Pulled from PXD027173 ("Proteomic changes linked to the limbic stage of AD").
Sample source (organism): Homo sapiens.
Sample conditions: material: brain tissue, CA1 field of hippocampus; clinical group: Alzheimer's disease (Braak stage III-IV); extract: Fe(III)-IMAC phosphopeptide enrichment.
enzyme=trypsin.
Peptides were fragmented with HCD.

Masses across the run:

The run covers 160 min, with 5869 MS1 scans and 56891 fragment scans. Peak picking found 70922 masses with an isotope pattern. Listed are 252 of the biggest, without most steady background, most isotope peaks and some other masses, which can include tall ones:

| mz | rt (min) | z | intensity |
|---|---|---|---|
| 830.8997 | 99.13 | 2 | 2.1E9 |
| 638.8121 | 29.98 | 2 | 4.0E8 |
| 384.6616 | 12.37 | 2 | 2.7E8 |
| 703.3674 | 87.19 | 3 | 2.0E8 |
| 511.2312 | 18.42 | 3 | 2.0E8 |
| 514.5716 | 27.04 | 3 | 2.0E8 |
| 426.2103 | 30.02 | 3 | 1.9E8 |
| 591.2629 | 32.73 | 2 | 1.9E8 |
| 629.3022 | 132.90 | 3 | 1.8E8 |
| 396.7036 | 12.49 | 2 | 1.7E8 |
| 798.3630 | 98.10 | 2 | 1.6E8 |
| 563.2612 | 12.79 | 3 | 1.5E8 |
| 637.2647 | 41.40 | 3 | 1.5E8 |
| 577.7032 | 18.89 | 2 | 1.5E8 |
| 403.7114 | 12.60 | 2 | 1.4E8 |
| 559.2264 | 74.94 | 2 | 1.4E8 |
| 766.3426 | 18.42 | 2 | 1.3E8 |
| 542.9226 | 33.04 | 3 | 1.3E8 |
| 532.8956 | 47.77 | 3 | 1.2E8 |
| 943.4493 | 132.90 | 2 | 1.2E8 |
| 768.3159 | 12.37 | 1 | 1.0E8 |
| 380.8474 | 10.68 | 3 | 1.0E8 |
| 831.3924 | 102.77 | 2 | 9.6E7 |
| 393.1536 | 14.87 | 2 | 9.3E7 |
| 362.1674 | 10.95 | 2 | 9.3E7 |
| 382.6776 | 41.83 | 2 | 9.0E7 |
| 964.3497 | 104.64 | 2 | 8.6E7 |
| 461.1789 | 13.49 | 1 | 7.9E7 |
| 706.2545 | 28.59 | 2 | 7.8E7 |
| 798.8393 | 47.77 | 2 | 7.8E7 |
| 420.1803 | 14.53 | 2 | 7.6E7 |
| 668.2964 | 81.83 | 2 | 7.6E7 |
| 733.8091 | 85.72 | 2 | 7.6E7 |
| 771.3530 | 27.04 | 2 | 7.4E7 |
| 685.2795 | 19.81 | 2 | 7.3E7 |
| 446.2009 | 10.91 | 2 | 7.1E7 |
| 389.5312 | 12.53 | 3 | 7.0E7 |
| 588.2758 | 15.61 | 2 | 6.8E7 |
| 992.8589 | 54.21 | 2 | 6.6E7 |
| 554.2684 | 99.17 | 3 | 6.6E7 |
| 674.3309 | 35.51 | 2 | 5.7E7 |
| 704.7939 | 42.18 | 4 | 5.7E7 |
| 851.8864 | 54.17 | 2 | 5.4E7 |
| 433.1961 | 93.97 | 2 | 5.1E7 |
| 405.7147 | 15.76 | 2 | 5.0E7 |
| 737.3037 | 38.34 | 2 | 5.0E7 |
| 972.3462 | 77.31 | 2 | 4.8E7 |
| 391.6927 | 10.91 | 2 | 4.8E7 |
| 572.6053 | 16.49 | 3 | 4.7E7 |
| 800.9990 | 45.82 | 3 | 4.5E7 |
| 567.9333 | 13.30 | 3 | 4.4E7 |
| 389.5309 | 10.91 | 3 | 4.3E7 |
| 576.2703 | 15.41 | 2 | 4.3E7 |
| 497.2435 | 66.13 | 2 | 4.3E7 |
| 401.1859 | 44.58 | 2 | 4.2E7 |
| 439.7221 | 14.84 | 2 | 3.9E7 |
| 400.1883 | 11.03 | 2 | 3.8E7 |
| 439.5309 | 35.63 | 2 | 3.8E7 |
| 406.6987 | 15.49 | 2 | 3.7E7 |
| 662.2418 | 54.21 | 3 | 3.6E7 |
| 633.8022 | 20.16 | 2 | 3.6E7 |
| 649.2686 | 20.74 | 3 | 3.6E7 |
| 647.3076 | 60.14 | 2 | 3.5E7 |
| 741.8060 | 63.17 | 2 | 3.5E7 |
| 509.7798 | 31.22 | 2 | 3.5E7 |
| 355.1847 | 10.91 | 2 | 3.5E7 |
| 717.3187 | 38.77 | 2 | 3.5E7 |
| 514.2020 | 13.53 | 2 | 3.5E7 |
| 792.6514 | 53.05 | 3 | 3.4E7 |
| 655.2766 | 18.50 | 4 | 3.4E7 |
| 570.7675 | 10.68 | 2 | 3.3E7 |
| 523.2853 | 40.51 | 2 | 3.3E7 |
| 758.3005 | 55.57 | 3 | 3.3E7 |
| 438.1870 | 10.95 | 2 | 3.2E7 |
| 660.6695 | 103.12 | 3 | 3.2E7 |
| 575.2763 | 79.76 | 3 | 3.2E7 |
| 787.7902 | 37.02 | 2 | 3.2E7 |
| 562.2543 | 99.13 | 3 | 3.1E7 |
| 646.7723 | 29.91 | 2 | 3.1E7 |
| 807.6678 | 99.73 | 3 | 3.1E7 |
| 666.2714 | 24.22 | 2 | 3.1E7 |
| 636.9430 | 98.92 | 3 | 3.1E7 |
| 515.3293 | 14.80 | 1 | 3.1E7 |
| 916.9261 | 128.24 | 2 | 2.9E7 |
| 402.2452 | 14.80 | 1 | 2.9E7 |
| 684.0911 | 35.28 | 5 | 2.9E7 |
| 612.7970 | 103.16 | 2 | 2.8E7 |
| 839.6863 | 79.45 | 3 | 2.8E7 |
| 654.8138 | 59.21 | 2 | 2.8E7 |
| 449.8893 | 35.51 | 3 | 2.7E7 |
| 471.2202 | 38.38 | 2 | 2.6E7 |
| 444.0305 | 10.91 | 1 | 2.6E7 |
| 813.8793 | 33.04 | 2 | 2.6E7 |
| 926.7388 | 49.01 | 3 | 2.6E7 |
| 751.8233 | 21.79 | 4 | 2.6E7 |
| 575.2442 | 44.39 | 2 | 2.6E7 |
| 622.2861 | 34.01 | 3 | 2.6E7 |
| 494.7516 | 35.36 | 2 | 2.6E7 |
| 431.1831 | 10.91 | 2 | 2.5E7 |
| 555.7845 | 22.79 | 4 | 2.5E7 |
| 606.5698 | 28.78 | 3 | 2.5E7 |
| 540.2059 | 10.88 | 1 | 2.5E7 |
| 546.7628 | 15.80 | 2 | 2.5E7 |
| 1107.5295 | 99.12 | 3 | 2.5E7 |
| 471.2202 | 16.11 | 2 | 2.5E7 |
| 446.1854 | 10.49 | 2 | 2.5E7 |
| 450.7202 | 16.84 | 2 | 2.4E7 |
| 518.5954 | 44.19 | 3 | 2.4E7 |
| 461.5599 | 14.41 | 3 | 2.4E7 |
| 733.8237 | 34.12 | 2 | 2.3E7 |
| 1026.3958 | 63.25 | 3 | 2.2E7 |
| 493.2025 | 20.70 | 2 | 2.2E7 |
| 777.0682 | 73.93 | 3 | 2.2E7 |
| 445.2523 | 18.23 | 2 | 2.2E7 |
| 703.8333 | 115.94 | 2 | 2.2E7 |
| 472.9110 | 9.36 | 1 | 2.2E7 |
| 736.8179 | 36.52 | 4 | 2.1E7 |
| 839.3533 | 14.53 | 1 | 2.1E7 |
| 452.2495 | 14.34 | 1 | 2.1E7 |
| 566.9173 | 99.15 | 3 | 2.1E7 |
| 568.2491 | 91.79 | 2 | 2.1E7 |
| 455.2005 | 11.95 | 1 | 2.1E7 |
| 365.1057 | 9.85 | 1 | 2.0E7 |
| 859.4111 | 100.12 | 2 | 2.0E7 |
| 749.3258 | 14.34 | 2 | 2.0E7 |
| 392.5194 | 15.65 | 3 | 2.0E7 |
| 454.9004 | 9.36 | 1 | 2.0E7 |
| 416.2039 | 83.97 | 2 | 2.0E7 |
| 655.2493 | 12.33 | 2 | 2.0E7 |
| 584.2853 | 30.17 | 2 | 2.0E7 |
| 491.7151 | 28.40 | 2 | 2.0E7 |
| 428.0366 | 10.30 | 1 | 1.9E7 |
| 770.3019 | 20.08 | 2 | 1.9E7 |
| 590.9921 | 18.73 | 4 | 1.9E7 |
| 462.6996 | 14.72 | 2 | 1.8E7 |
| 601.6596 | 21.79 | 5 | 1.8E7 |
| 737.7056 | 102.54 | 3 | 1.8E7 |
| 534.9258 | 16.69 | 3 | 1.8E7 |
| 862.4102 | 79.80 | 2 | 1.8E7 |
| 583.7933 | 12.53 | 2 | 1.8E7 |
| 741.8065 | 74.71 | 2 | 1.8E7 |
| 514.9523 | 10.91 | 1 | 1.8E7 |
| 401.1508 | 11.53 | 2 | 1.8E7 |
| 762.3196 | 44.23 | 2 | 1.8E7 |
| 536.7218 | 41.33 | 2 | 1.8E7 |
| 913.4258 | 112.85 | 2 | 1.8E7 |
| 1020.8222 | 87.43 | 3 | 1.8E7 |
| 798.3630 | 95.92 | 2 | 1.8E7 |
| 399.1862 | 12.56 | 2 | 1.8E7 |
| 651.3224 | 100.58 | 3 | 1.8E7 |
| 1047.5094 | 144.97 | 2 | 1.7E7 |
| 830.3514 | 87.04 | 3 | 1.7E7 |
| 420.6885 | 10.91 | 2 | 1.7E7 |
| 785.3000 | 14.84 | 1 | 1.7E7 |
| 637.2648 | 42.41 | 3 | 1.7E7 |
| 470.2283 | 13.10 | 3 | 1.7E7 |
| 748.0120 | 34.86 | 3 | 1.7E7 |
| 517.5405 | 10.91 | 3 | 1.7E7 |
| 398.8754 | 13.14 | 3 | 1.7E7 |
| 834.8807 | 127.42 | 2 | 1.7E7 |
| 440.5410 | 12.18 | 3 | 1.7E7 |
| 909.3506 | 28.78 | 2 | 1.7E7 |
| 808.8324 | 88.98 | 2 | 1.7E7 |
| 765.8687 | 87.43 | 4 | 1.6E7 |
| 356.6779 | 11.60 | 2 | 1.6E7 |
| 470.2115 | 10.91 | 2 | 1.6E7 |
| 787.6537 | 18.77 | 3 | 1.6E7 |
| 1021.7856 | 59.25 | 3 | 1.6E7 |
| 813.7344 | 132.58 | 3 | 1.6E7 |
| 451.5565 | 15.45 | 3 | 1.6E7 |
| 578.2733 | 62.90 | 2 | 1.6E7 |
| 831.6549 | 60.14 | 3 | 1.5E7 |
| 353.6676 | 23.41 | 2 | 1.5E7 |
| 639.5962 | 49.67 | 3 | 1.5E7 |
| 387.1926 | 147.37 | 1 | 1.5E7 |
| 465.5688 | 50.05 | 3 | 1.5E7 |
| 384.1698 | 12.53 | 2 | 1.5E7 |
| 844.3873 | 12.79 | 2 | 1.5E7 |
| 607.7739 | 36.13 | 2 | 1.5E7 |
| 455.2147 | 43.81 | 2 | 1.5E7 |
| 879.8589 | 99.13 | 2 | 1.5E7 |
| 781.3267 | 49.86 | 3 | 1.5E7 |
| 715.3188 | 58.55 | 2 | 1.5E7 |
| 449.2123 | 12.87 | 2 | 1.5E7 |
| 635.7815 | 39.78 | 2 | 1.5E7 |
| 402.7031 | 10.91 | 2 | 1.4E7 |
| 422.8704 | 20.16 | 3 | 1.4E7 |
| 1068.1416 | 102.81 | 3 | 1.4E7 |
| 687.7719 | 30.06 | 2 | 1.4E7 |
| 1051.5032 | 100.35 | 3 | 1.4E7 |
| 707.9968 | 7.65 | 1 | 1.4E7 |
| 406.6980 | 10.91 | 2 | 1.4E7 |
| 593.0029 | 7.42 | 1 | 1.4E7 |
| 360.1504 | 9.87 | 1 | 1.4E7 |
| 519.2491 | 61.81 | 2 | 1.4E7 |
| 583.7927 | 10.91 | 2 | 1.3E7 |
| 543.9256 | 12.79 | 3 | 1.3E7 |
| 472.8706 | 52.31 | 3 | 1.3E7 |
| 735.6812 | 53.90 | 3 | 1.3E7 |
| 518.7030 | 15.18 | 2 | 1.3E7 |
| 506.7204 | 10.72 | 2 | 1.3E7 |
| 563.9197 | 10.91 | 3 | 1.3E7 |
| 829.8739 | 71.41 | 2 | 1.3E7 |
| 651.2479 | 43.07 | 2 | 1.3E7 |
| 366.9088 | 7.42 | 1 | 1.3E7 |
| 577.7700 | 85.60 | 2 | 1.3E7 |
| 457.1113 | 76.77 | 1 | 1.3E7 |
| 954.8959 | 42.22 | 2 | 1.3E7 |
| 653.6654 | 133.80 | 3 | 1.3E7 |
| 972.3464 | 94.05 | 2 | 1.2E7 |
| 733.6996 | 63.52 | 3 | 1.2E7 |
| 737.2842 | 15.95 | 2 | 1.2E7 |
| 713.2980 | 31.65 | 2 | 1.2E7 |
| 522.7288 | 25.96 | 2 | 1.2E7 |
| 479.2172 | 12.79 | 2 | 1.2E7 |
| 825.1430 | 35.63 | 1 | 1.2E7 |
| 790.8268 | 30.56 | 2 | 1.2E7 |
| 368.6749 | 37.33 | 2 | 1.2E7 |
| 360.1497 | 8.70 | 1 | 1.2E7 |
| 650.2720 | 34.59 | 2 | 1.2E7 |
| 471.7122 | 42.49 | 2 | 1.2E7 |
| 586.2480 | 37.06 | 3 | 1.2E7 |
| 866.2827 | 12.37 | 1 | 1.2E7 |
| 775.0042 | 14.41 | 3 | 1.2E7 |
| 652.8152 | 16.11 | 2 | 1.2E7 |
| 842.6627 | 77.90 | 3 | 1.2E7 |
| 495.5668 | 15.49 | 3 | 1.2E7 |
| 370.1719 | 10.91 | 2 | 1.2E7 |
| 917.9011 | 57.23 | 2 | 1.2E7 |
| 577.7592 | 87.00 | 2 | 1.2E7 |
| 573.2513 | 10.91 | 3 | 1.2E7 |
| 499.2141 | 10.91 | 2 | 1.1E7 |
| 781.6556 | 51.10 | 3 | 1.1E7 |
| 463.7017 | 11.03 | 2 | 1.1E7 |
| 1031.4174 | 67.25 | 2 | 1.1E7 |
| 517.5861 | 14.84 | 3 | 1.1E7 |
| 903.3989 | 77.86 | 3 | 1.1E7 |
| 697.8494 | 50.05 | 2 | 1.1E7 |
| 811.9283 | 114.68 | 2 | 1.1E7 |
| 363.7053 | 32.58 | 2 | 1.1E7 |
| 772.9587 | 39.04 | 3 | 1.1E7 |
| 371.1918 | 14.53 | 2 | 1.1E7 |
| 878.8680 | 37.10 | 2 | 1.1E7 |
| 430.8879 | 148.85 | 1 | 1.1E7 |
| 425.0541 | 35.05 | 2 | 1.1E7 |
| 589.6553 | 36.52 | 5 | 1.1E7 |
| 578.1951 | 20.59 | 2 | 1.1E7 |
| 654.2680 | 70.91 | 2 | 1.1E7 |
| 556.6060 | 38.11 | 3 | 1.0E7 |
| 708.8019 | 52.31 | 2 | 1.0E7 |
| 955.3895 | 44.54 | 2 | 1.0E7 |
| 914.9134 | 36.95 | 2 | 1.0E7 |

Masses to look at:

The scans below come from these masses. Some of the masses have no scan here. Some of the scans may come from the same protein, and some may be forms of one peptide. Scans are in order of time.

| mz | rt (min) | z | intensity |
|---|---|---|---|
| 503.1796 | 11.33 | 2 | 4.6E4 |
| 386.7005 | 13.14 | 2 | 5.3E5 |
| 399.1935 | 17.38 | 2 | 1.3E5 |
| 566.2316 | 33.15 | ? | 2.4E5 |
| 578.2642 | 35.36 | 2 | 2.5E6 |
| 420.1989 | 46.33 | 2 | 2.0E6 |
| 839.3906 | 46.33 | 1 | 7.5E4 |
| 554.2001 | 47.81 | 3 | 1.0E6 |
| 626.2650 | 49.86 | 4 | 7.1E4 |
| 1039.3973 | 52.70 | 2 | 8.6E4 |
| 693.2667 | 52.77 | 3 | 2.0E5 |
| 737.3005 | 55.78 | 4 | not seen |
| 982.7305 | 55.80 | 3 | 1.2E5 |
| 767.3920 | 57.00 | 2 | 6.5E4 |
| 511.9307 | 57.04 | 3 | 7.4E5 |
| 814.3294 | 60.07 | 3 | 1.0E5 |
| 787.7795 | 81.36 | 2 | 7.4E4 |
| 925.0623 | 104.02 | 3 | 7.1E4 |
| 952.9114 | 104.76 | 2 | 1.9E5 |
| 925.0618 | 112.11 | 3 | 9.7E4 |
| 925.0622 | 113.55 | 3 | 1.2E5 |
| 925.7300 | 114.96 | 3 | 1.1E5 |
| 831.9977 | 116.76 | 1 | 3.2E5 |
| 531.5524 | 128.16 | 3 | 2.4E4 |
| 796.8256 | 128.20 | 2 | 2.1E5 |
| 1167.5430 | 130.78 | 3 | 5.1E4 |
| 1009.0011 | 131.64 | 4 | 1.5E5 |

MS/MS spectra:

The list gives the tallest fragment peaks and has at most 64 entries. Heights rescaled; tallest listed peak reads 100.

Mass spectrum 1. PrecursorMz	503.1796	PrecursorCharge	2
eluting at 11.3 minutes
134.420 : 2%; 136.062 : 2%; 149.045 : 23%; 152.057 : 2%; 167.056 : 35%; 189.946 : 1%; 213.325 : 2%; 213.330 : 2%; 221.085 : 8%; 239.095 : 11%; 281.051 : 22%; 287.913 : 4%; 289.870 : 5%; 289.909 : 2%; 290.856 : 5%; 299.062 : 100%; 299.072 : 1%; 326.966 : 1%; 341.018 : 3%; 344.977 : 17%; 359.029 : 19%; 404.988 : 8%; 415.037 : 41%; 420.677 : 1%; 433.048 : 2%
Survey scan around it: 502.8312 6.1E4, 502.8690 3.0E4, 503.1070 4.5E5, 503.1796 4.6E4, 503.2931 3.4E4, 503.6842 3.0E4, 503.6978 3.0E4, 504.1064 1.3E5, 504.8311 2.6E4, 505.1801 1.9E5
Peak labels: nothing assigned
Peptide matches: not identified

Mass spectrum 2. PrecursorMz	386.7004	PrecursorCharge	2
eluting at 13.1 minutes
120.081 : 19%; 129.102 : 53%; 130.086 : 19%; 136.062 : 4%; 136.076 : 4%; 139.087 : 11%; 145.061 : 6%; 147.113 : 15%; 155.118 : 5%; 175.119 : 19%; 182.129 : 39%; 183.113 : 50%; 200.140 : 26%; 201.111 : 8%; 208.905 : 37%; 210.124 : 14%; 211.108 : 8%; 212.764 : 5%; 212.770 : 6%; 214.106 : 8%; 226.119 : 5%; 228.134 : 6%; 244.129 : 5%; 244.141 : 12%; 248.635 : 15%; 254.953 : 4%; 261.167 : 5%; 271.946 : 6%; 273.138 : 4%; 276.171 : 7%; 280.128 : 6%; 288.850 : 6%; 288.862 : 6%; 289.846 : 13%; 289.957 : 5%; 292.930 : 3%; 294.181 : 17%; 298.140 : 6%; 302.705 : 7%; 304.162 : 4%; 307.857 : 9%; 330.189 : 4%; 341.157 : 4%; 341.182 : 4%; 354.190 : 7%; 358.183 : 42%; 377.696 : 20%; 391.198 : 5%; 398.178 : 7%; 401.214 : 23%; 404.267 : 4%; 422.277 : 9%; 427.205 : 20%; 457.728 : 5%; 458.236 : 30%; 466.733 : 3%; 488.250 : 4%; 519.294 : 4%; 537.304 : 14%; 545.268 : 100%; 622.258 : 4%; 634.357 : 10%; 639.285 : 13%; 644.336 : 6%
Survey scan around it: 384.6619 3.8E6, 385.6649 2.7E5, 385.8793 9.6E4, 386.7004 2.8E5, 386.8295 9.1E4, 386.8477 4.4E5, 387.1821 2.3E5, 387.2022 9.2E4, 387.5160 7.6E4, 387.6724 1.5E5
Peak labels:
175.119 y(1)
304.162 y(2)
401.214 y(3)
458.236 y(4)
545.268 y(5)
273.138 y(5)(2+)
644.336 y(6)
228.134 b(2)
210.124 b(2)-H2O
211.108 b(2)-NH3
298.140 b(3)-NH3
200.140 a(2)
377.696 parent-H2O(2+)
226.119 int(VSG-H2O)
244.129 int(VSG)
341.182 int(VSGP)
Peptide matches: {"QVSGPER": 0.95}
From: Alpha-crystallin B chain (CRYAB, P02511)

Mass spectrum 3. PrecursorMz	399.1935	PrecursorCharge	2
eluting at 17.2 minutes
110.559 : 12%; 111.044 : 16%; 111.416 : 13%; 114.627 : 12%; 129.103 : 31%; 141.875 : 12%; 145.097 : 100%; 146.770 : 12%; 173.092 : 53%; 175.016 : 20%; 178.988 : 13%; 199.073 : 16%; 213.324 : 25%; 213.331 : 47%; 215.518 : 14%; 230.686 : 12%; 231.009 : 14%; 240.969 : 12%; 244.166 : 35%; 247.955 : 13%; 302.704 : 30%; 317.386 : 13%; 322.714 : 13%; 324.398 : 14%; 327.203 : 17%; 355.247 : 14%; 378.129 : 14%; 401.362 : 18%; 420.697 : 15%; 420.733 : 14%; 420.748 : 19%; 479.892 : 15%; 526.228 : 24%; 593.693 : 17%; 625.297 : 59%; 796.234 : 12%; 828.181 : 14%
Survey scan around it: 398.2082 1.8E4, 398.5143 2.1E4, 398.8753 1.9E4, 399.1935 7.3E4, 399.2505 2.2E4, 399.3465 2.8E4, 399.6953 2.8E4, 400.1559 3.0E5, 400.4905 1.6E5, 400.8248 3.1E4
Peak labels:
244.166 y(2)
526.228 y(4)
625.297 y(5)
173.092 b(2)
129.103 y(1)-H2O
327.203 y(3)-H3PO4
145.097 a(2)
Peptide matches: {"TAVTT[Phospho]PK": 0.95}
From: Active breakpoint cluster region-related protein (ABR, Q12979)

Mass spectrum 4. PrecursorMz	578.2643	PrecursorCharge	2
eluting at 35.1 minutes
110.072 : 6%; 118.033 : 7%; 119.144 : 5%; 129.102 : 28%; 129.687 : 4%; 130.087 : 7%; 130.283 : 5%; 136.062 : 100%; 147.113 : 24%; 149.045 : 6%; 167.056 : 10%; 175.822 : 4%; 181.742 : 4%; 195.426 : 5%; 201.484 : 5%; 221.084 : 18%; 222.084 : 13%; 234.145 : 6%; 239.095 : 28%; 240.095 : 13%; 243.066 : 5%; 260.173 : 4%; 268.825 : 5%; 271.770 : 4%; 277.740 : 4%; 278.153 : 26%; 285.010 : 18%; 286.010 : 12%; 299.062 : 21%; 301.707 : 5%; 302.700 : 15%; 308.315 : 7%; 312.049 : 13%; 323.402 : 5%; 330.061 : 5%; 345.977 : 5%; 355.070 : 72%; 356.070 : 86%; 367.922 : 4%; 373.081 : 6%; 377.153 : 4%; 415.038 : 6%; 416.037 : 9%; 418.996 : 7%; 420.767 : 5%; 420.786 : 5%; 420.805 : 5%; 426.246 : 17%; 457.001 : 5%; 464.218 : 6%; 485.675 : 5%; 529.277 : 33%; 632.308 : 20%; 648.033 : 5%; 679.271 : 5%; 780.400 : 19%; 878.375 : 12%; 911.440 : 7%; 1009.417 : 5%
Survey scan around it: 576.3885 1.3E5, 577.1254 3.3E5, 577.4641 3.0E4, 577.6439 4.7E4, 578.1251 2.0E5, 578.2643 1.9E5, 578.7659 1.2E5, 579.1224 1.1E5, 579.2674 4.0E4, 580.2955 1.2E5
Peak labels: nothing assigned
Peptide matches: none found

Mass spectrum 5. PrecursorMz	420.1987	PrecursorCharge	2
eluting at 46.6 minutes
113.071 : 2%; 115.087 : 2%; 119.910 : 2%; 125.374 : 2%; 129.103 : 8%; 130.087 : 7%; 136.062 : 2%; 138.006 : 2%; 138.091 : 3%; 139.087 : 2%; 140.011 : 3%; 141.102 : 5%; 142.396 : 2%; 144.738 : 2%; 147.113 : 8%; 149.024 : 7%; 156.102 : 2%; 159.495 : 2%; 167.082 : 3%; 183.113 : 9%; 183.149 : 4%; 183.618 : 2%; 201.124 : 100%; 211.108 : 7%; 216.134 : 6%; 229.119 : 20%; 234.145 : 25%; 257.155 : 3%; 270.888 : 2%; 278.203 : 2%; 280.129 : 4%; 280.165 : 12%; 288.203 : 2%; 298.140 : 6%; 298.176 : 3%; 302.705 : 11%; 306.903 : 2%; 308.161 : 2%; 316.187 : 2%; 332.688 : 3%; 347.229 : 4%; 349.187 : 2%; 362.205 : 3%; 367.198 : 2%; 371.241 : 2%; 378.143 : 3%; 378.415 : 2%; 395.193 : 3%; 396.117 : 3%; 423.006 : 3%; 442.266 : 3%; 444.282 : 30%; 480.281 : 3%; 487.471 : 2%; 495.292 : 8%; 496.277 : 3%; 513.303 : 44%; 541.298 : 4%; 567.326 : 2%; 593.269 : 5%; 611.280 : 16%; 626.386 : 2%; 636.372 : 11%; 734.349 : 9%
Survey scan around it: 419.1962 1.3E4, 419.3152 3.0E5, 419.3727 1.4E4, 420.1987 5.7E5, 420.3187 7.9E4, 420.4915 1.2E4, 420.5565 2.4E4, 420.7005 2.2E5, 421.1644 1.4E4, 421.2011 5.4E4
Peak labels:
147.113 y(1)
234.145 y(2)
347.229 y(3)
444.282 y(4)
611.280 y(5)
229.119 b(2)
396.117 b(3)
129.103 y(1)-H2O
130.087 y(1)-NH3
216.134 y(2)-H2O
513.303 y(5)-H3PO4
593.269 y(5)-H2O
257.155 y(5)-H3PO4(2+)
626.386 y(6)-H3PO4
211.108 b(2)-H2O
298.140 b(3)-H3PO4
395.193 b(4)-H3PO4
201.124 a(2)
280.165 int(PIS-H2O)
298.176 int(PIS)
378.143 int(LS[Phospho]P)
Peptide matches: {"DLS[Phospho]PISK": 0.99}
From: Voltage-dependent calcium channel gamma-3 subunit (CACNG3, O60359)

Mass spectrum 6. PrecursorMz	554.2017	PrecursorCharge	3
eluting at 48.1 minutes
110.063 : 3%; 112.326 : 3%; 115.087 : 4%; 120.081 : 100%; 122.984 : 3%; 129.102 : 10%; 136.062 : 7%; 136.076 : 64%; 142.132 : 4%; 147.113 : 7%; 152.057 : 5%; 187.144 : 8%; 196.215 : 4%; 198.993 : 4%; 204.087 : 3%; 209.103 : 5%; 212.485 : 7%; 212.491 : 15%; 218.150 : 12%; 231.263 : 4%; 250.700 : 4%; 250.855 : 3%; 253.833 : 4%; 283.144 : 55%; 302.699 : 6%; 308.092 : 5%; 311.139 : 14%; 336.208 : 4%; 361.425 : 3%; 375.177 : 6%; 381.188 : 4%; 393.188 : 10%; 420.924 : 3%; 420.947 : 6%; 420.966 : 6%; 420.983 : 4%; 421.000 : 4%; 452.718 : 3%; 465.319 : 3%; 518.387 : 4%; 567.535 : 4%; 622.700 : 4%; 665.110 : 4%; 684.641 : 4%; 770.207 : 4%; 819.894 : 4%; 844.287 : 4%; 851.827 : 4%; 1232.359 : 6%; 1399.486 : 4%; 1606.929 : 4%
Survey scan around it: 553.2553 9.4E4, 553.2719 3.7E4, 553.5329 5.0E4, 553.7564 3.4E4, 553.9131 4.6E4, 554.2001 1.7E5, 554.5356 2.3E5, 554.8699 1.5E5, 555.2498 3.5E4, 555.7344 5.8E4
Peak labels: nothing assigned
Peptide matches: no reliable match

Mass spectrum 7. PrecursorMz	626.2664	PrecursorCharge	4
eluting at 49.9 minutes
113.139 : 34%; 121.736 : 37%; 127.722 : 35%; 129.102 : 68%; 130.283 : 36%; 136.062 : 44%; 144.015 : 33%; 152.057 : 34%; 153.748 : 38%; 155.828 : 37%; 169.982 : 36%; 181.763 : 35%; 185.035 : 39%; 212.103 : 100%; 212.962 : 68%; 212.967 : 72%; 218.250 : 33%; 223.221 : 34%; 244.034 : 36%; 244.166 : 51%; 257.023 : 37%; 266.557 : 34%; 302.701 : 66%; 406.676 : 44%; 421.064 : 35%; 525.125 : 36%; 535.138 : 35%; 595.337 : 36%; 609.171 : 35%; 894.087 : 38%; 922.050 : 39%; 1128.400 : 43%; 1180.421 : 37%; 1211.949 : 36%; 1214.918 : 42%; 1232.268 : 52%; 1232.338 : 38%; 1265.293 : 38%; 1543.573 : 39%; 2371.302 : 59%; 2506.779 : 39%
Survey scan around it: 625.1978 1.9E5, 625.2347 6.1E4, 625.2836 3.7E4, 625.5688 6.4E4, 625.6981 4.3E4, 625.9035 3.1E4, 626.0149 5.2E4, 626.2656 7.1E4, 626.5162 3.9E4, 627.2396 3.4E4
Peak labels: nothing assigned
Peptide matches: none found

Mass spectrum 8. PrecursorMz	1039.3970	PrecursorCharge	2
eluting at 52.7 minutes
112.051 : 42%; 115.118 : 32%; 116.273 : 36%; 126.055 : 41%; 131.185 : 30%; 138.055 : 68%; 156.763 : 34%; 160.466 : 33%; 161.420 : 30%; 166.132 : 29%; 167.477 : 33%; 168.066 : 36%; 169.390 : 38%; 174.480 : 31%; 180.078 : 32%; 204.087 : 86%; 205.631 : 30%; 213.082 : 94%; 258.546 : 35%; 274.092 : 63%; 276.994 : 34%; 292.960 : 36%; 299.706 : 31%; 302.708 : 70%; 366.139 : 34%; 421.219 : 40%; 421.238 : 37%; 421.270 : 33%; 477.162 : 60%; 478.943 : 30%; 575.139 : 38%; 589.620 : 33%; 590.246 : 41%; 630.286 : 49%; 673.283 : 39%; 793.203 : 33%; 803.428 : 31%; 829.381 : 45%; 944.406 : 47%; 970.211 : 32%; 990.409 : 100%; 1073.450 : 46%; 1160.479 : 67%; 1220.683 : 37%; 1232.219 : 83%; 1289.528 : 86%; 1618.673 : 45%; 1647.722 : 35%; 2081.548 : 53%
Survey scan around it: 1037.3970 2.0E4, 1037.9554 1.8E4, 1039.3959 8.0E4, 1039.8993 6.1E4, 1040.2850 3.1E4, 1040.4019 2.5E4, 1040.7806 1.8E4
Peak labels:
630.286 y(6)
829.381 y(9)
944.406 y(10)
1073.450 y(11)
1160.479 y(12)
1289.528 y(13)
1618.673 y(16)
575.139 b(4)
477.162 b(4)-H3PO4
590.246 b(5)-H3PO4
990.409 parent-H3PO4(2+)
Peptide matches: {"S[Phospho]YEDLTESEDGAASGDSHK": 0.99}
From: Vacuolar fusion protein MON1 homolog A (MON1A, Q86VX9)

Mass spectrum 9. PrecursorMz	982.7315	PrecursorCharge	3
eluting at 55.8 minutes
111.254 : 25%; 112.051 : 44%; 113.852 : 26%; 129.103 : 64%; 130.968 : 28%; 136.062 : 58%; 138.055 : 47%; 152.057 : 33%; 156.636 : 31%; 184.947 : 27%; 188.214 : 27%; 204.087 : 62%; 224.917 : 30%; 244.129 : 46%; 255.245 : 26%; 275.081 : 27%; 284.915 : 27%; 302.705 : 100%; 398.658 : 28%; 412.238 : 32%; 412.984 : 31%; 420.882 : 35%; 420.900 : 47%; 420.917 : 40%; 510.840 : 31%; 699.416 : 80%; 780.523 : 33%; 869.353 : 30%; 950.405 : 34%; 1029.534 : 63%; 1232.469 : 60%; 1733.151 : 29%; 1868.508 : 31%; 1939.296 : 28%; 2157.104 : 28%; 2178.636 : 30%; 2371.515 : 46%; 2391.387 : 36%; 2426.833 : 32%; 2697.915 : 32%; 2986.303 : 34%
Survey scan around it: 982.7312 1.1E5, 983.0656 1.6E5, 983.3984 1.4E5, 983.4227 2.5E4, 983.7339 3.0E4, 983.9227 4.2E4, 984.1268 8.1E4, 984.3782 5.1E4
Peak labels:
699.416 y(6)
1029.534 y(9)
244.129 b(2)
2426.833 b(20)-NH3
Peptide matches: {"KDEETEESEYDS[Phospho]EHENSEPVTNIR": 0.25, "KDEETEESEY[Phospho]DSEHENSEPVTNIR": 0.15, "KDEETEES[Phospho]EYDSEHENSEPVTNIR": 0.10, "KDEET[Phospho]EESEYDSEHENSEPVTNIR": 0.05}
The doubt is over which residue is modified.
From: Pericentriolar material 1 protein (PCM1, Q15154), if the peptide is right

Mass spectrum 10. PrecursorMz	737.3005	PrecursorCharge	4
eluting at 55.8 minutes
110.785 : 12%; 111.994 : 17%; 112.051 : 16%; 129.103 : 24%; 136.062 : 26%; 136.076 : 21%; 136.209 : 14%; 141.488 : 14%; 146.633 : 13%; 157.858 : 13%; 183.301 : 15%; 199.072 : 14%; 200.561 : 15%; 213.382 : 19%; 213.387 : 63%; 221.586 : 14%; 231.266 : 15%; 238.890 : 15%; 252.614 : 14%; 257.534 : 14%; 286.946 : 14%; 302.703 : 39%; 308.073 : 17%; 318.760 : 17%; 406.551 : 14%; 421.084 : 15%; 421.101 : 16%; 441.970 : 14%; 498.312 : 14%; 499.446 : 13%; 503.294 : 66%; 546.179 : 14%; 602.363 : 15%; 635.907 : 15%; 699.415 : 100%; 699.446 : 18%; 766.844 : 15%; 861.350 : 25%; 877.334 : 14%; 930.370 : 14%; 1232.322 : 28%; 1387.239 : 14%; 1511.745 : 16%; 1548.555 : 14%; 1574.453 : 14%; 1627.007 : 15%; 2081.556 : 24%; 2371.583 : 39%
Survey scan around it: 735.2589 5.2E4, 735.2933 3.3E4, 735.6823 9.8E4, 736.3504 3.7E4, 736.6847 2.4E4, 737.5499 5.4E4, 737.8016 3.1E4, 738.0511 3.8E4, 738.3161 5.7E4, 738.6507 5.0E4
Peak labels:
503.294 y(4)
602.363 y(5)
699.415 y(6)
861.350 b(7)
930.370 b(8)-H2O
136.076 immonium Y
Peptide matches: {"KDEETEESEY[Phospho]DSEHENSEPVTNIR": 0.20, "KDEETEES[Phospho]EYDSEHENSEPVTNIR": 0.15, "KDEETEESEYDSEHENS[Phospho]EPVTNIR": 0.15, "KDEETEESEYDS[Phospho]EHENSEPVTNIR": 0.10}
The doubt is over which residue is modified.
From: Pericentriolar material 1 protein (PCM1, Q15154), if the peptide is right

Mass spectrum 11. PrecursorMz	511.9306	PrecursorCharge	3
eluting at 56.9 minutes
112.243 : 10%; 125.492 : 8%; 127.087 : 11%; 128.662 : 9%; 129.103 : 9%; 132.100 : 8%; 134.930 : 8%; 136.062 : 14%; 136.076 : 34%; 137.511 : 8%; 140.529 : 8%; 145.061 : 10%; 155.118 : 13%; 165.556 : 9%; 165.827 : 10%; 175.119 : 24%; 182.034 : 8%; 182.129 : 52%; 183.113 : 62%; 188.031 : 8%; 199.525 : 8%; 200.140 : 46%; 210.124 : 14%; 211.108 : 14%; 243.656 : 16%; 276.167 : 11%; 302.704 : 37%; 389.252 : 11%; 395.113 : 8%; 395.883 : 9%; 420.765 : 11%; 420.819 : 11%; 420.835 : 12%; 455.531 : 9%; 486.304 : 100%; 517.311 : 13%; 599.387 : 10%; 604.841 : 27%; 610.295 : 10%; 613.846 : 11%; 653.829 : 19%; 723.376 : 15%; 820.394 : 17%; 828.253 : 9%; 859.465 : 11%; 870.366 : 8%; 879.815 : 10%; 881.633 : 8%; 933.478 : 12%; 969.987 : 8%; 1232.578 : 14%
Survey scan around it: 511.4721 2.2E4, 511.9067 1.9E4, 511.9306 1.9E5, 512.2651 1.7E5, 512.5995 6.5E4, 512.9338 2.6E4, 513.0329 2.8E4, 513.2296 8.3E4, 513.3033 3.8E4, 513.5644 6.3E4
Peak labels:
175.119 y(1)
276.167 y(2)
389.252 y(3)
486.304 y(4)
243.656 y(4)(2+)
599.387 y(5)
653.829 y(11)(2+)
604.841 y(11)-H3PO4(2+)
210.124 b(2)-H2O
211.108 b(2)-NH3
200.140 a(2)
Peptide matches: {"QVS[Phospho]GPERTIPITR": 0.85, "QVSGPERT[Phospho]IPITR": 0.15}
The doubt is over which residue is modified.
From: Alpha-crystallin B chain (CRYAB, P02511)

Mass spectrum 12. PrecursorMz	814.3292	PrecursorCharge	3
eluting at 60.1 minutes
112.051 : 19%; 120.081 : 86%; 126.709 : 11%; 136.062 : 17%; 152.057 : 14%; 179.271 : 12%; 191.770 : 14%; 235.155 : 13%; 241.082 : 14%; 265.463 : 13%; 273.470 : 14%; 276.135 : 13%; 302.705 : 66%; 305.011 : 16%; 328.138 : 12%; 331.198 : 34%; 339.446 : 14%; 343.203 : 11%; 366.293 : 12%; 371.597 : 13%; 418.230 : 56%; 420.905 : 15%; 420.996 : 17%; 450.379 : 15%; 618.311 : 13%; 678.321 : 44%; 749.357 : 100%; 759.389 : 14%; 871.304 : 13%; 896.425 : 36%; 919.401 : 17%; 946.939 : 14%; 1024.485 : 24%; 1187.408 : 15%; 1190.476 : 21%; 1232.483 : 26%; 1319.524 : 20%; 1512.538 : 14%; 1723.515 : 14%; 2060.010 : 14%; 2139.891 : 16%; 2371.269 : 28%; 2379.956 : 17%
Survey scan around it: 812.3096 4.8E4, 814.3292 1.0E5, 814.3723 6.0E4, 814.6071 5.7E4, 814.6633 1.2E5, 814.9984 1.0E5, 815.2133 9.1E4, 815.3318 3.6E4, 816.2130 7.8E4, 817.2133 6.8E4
Peak labels:
331.198 y(3)
418.230 y(4)
618.311 y(6)
919.401 y(9)
678.321 b(6)
749.357 b(7)
896.425 b(8)
1024.485 b(9)
1190.476 y(12)-H3PO4
1319.524 y(13)-H3PO4
276.135 int(FQ)
120.081 immonium F
Peptide matches: {"RTEGYAAFQEDS[Phospho]SGDEAESPSK": 0.50, "RTEGYAAFQEDSS[Phospho]GDEAESPSK": 0.40}
The doubt is over which residue is modified.
From: RalA-binding protein 1 (RALBP1, Q15311)

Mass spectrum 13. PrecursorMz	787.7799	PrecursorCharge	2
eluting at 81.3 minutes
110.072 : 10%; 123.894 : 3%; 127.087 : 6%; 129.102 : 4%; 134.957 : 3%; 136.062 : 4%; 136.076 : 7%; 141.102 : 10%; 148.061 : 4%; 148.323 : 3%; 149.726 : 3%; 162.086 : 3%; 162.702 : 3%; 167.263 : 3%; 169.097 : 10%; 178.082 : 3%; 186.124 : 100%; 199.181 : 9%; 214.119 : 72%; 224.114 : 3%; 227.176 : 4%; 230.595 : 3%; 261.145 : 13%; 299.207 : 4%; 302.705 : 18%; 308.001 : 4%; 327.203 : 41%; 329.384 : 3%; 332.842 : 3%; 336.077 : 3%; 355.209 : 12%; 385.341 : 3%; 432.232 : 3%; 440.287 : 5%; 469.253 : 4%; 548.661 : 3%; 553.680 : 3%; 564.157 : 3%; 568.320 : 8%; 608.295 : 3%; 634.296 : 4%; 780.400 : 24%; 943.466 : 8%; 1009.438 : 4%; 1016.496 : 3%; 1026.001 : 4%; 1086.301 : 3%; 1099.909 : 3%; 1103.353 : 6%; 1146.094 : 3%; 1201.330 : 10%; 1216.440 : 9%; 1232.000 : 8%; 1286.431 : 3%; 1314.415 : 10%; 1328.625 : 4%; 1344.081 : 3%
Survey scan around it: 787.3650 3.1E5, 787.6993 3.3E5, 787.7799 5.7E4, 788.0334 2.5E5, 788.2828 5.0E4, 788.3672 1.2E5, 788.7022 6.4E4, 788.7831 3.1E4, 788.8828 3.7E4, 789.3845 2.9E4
Peak labels:
148.061 y(1)
261.145 y(2)
1086.301 b(9)
1201.330 b(10)
1314.415 b(11)
1103.353 b(10)-H3PO4
1216.440 b(11)-H3PO4
110.072 immonium H
136.076 immonium Y
Peptide matches: {"SGYHDDS[Phospho]DEDLLE": 0.80, "S[Phospho]GYHDDSDEDLLE": 0.10}
The doubt is over which residue is modified.
From: Sortilin (SORT1, Q99523)

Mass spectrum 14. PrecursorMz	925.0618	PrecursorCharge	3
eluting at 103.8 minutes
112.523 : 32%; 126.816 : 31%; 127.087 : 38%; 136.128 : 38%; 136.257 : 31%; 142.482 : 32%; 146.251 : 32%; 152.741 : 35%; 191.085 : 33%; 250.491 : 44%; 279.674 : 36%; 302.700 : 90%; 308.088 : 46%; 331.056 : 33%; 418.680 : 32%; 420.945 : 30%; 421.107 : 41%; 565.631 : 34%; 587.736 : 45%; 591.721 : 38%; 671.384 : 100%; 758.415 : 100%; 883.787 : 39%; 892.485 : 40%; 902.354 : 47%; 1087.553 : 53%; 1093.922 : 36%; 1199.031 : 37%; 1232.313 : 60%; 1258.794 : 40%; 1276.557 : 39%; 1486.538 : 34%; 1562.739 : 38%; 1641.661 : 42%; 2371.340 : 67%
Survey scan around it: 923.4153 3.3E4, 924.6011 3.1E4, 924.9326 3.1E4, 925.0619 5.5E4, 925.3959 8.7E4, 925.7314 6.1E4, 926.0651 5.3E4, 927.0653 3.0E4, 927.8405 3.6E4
Peak labels:
671.384 y(6)
758.415 y(7)
1087.553 y(10)
902.354 b(9)
127.087 a(2)
Peptide matches: {"GPPEGSETM[Oxidation]PYIDES[Phospho]PTMSPQLSAR": 0.50, "GPPEGSETM[Oxidation]PY[Phospho]IDESPTMSPQLSAR": 0.05}
The doubt is over which residue is modified.
From: Active breakpoint cluster region-related protein (ABR, Q12979), if the peptide is right

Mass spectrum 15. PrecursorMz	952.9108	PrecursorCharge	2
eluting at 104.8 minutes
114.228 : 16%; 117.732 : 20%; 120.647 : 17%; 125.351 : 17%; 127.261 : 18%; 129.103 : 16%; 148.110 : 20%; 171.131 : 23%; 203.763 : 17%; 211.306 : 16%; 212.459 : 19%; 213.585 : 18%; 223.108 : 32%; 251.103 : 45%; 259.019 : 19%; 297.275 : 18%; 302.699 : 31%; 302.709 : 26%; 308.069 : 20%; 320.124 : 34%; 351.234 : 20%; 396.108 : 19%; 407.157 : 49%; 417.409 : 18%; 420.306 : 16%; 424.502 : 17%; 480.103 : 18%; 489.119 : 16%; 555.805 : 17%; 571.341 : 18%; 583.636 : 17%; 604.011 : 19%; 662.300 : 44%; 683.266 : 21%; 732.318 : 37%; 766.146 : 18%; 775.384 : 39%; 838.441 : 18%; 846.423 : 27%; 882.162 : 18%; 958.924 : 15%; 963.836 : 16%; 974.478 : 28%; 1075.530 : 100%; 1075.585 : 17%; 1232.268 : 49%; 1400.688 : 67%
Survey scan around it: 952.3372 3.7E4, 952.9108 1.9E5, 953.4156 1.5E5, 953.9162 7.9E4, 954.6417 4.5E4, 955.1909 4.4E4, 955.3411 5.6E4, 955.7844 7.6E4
Peak labels:
662.300 y(5)
775.384 y(6)
846.423 y(7)
974.478 y(8)
1075.530 y(9)
1400.688 y(12)
251.103 b(2)
129.103 y(1)-H2O
320.124 b(3)-H2O
407.157 b(4)-H3PO4
732.318 b(7)-H3PO4
223.108 a(2)
Peptide matches: {"SYSS[Phospho]PDITQAIQEEEK": 0.45, "SYS[Phospho]SPDITQAIQEEEK": 0.40}
The doubt is over which residue is modified.
From: Ubiquitin carboxyl-terminal hydrolase 8 (USP8, P40818)

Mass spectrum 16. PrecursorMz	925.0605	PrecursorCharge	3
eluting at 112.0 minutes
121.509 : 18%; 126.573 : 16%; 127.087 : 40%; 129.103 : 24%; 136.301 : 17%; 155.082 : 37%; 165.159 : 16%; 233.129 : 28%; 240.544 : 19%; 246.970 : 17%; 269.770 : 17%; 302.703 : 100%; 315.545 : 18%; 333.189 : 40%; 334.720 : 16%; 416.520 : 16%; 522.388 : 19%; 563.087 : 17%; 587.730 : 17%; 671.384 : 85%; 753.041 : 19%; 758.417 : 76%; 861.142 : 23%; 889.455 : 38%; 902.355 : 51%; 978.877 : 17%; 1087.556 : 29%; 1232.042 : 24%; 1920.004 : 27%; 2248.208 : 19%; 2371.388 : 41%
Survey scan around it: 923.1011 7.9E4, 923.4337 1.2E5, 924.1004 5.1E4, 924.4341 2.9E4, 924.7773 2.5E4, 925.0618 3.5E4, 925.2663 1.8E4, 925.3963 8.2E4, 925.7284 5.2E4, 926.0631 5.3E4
Peak labels:
333.189 y(3)
671.384 y(6)
758.417 y(7)
889.455 y(8)
1087.556 y(10)
155.082 b(2)
902.355 b(9)
127.087 a(2)
Peptide matches: {"GPPEGSETM[Oxidation]PYIDES[Phospho]PTMSPQLSAR": 0.85}
From: Active breakpoint cluster region-related protein (ABR, Q12979)

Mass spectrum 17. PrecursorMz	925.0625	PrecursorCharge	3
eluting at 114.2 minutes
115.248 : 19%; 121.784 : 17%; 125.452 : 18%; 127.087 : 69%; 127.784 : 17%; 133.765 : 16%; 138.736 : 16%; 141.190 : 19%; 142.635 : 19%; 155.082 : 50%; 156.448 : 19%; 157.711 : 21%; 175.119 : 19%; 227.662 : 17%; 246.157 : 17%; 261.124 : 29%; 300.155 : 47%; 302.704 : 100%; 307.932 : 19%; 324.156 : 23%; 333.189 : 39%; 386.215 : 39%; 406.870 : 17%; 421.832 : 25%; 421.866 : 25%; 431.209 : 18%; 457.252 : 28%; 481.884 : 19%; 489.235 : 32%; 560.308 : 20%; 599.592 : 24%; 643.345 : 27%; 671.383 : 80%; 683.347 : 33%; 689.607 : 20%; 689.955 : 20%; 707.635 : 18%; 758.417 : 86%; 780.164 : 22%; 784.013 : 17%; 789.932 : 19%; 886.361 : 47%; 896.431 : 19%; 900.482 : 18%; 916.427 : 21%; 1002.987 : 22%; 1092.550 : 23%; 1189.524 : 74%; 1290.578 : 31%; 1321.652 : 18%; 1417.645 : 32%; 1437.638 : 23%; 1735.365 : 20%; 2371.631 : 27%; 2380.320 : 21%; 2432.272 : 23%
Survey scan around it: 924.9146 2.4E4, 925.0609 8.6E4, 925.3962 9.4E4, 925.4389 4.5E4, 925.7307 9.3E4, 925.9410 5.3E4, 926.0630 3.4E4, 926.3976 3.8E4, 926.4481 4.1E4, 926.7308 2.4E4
Peak labels:
175.119 y(1)
246.157 y(2)
333.189 y(3)
671.383 y(6)
758.417 y(7)
896.431 y(16)(2+)
155.082 b(2)
127.087 a(2)
324.156 int(PPE)
489.235 int(PYID)
Peptide matches: {"GPPEGS[Phospho]ETM[Oxidation]PYIDESPTMSPQLSAR": 0.35, "GPPEGSETM[Oxidation]PYIDES[Phospho]PTMSPQLSAR": 0.30, "GPPEGSET[Phospho]M[Oxidation]PYIDESPTMSPQLSAR": 0.15}
The doubt is over which residue is modified.
From: Active breakpoint cluster region-related protein (ABR, Q12979), if the peptide is right

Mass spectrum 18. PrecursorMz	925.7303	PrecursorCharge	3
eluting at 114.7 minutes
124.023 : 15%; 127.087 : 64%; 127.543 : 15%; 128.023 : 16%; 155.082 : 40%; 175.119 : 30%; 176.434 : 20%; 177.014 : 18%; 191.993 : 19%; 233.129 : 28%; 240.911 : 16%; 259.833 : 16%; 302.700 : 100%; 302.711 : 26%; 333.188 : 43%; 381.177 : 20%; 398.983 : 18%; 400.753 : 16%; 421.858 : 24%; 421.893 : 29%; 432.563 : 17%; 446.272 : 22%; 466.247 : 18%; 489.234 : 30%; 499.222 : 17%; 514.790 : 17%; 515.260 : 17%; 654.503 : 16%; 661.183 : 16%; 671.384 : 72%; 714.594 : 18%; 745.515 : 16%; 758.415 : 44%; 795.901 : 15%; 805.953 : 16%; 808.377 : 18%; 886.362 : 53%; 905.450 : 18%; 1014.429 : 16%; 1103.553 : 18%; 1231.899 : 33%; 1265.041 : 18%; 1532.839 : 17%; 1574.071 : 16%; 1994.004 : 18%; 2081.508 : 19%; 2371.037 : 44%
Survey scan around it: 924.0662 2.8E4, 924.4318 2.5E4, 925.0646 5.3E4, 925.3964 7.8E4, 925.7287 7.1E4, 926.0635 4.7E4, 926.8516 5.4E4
Peak labels:
175.119 y(1)
333.188 y(3)
446.272 y(4)
671.384 y(6)
758.415 y(7)
905.450 y(8)
1103.553 y(10)
155.082 b(2)
381.177 b(4)
886.362 b(9)
127.087 a(2)
489.234 int(PYID)
Peptide matches: {"GPPEGSETMPYIDES[Phospho]PTM[Oxidation]SPQLSAR isolated at M+2": 0.85}
From: Active breakpoint cluster region-related protein (ABR, Q12979)

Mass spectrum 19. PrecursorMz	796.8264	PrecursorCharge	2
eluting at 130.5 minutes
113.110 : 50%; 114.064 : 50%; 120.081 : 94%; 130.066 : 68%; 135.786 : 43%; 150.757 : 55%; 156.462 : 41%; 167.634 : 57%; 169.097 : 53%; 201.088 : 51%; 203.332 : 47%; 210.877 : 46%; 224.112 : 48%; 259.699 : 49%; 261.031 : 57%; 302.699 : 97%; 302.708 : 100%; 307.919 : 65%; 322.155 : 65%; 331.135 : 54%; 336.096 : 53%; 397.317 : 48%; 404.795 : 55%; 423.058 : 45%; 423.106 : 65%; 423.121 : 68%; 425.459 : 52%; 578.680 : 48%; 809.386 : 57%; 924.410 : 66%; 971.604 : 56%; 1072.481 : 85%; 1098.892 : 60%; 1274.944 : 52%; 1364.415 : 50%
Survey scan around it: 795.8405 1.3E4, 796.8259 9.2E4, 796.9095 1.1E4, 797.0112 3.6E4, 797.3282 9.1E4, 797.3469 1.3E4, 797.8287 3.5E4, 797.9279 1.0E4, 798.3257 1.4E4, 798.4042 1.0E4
Peak labels:
322.155 y(2)
809.386 y(7)
924.410 y(8)
169.097 b(2)
336.096 b(3)
120.081 immonium F
Peptide matches: {"APS[Phospho]WFDTGLSEM[Oxidation]R": 0.90}
From: Alpha-crystallin B chain (CRYAB, P02511)

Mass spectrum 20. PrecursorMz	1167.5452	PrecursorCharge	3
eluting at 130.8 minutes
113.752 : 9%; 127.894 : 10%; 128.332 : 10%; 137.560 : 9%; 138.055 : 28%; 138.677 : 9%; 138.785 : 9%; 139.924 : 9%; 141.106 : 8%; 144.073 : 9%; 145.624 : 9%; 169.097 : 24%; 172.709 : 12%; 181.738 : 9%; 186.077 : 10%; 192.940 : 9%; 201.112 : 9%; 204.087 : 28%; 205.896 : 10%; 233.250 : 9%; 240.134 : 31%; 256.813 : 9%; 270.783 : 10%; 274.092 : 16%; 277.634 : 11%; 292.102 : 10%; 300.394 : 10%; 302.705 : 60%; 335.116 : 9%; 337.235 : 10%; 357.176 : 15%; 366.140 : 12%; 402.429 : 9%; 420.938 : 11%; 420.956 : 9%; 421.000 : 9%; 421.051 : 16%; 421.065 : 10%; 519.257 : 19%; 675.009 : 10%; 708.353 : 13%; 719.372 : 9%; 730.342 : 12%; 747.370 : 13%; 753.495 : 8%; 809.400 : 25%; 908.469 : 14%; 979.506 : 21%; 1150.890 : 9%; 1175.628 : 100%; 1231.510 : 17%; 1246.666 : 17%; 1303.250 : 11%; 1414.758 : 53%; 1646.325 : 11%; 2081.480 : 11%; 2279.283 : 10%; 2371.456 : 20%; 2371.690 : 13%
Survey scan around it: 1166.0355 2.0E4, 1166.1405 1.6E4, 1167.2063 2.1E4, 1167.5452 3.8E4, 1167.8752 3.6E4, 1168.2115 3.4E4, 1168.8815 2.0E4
Peak labels:
708.353 y(7)
809.400 y(8)
908.469 y(9)
979.506 y(10)
1175.628 y(12)
1246.666 y(13)
1414.758 y(15)
519.257 b(5)
747.370 b(7)
730.342 b(7)-NH3
719.372 a(7)
240.134 int(PAA)
357.176 int(LDQ)
Peptide matches: {"AGNLYDISEDNS[Phospho]LQELDQPAAPVAVTSNASTTK isolated at M+1": 0.60, "AGNLYDIS[Phospho]EDNSLQELDQPAAPVAVTSNASTTK isolated at M+1": 0.25}
The doubt is over which residue is modified.
From: Glutamate receptor ionotropic, NMDA 2B (GRIN2B, Q13224)

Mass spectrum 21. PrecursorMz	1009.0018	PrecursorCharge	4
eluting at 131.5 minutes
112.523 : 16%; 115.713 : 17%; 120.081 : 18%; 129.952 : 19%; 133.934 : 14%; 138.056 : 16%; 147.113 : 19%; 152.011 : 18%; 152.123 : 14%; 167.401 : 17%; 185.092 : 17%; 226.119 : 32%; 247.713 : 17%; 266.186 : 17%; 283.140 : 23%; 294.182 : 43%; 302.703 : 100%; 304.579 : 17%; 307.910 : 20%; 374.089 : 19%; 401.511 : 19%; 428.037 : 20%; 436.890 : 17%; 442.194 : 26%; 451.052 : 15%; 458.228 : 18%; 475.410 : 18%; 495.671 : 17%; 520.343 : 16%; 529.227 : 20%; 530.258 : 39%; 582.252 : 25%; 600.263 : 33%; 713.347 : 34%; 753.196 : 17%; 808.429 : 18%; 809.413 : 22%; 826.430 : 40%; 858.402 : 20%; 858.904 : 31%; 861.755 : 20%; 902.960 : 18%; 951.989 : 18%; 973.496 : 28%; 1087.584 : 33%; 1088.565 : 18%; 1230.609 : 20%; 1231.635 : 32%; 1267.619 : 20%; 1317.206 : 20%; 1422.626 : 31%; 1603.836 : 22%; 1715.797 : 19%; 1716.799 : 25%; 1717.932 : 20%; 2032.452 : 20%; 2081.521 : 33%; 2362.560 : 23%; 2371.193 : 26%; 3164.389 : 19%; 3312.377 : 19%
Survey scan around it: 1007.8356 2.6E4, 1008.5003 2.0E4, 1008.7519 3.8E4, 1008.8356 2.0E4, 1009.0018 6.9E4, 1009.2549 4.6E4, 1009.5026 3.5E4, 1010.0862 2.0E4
Peak labels:
530.258 y(4)
1422.626 y(12)
1715.797 y(15)
858.402 y(15)(2+)
185.092 b(2)
442.194 b(4)
529.227 b(5)
600.263 b(6)
713.347 b(7)
826.430 b(8)
973.496 b(9)
1603.836 b(15)
582.252 b(6)-H2O
808.429 b(8)-H2O
809.413 b(8)-NH3
951.989 b(18)-H2O(2+)
283.140 int(GPQ)
294.182 int(PPV)
120.081 immonium F
858.904 y(15)(2+) M+1
1716.799 y(15) M+1
Peptide matches: {"SPQESALLFIPVHSPSTEGPQLPPVPAATQEKS[Phospho]PEER isolated at M+2": 0.80, "SPQESALLFIPVHSPSTEGPQLPPVPAAT[Phospho]QEKSPEER isolated at M+2": 0.10}
The doubt is over which residue is modified.
From: [F-actin]-monooxygenase MICAL3 (MICAL3, Q7RTP6)

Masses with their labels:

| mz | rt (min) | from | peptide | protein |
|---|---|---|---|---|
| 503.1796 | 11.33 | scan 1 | not assigned | - |
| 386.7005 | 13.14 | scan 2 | QVSGPER | CRYAB |
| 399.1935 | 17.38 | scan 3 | TAVTT[Phospho]PK | ABR |
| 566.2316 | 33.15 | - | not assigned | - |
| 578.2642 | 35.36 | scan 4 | not assigned | - |
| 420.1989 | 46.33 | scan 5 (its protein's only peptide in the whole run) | DLS[Phospho]PISK | CACNG3 (rests on one peptide) |
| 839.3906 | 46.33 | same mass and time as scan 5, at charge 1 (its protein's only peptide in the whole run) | DLS[Phospho]PISK | CACNG3 (rests on one peptide) |
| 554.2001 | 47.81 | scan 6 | not assigned | - |
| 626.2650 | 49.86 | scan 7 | not assigned | - |
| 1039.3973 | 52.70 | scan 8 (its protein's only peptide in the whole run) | S[Phospho]YEDLTESEDGAASGDSHK | MON1A (rests on one peptide) |
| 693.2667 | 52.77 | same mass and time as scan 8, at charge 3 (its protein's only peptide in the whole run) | S[Phospho]YEDLTESEDGAASGDSHK | MON1A (rests on one peptide) |
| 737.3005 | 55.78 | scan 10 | KDEETEESEY[Phospho]DSEHENSEPVTNIR (only a guess) | PCM1, if the peptide is right |
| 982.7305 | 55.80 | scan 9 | KDEETEESEYDS[Phospho]EHENSEPVTNIR (only a guess) | PCM1, if the peptide is right |
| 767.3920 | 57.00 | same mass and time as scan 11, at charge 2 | QVS[Phospho]GPERTIPITR (site uncertain) | CRYAB |
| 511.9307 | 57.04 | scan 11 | QVS[Phospho]GPERTIPITR (site uncertain) | CRYAB |
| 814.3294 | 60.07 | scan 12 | RTEGYAAFQEDS[Phospho]SGDEAESPSK (site uncertain) | RALBP1 |
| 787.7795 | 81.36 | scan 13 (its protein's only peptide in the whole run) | SGYHDDS[Phospho]DEDLLE (site uncertain) | SORT1 (rests on one peptide) |
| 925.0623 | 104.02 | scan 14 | GPPEGSETM[Oxidation]PYIDES[Phospho]PTMSPQLSAR (uncertain) | ABR, if the peptide is right |
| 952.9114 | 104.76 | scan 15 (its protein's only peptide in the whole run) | SYSS[Phospho]PDITQAIQEEEK (site uncertain) | USP8 (rests on one peptide) |
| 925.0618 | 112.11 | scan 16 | GPPEGSETM[Oxidation]PYIDES[Phospho]PTMSPQLSAR | ABR |
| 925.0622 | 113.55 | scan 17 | GPPEGS[Phospho]ETM[Oxidation]PYIDESPTMSPQLSAR (only a guess) | ABR, if the peptide is right |
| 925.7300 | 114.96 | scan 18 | GPPEGSETMPYIDES[Phospho]PTM[Oxidation]SPQLSAR isolated at M+2 | ABR |
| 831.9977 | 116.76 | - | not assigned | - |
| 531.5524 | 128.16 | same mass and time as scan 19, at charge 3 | APS[Phospho]WFDTGLSEM[Oxidation]R | CRYAB |
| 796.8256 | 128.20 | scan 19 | APS[Phospho]WFDTGLSEM[Oxidation]R | CRYAB |
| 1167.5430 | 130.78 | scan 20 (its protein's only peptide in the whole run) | AGNLYDISEDNS[Phospho]LQELDQPAAPVAVTSNASTTK isolated at M+1 (site uncertain) | GRIN2B (rests on one peptide) |
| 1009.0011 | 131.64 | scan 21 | SPQESALLFIPVHSPSTEGPQLPPVPAATQEKS[Phospho]PEER isolated at M+2 (site uncertain) | MICAL3 |

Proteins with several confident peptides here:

- Scans 2, 11 and 19: 3 peptides of Alpha-crystallin B chain (CRYAB, P02511). These scans cover residues 57-69 and 151-163 of its 175 residues.
- Scans 3, 16 and 18: 2 peptides of Active breakpoint cluster region-related protein (ABR, Q12979). These scans cover residues 39-63 and 290-296 of its 859 residues. Scans 14 and 17 may belong here too.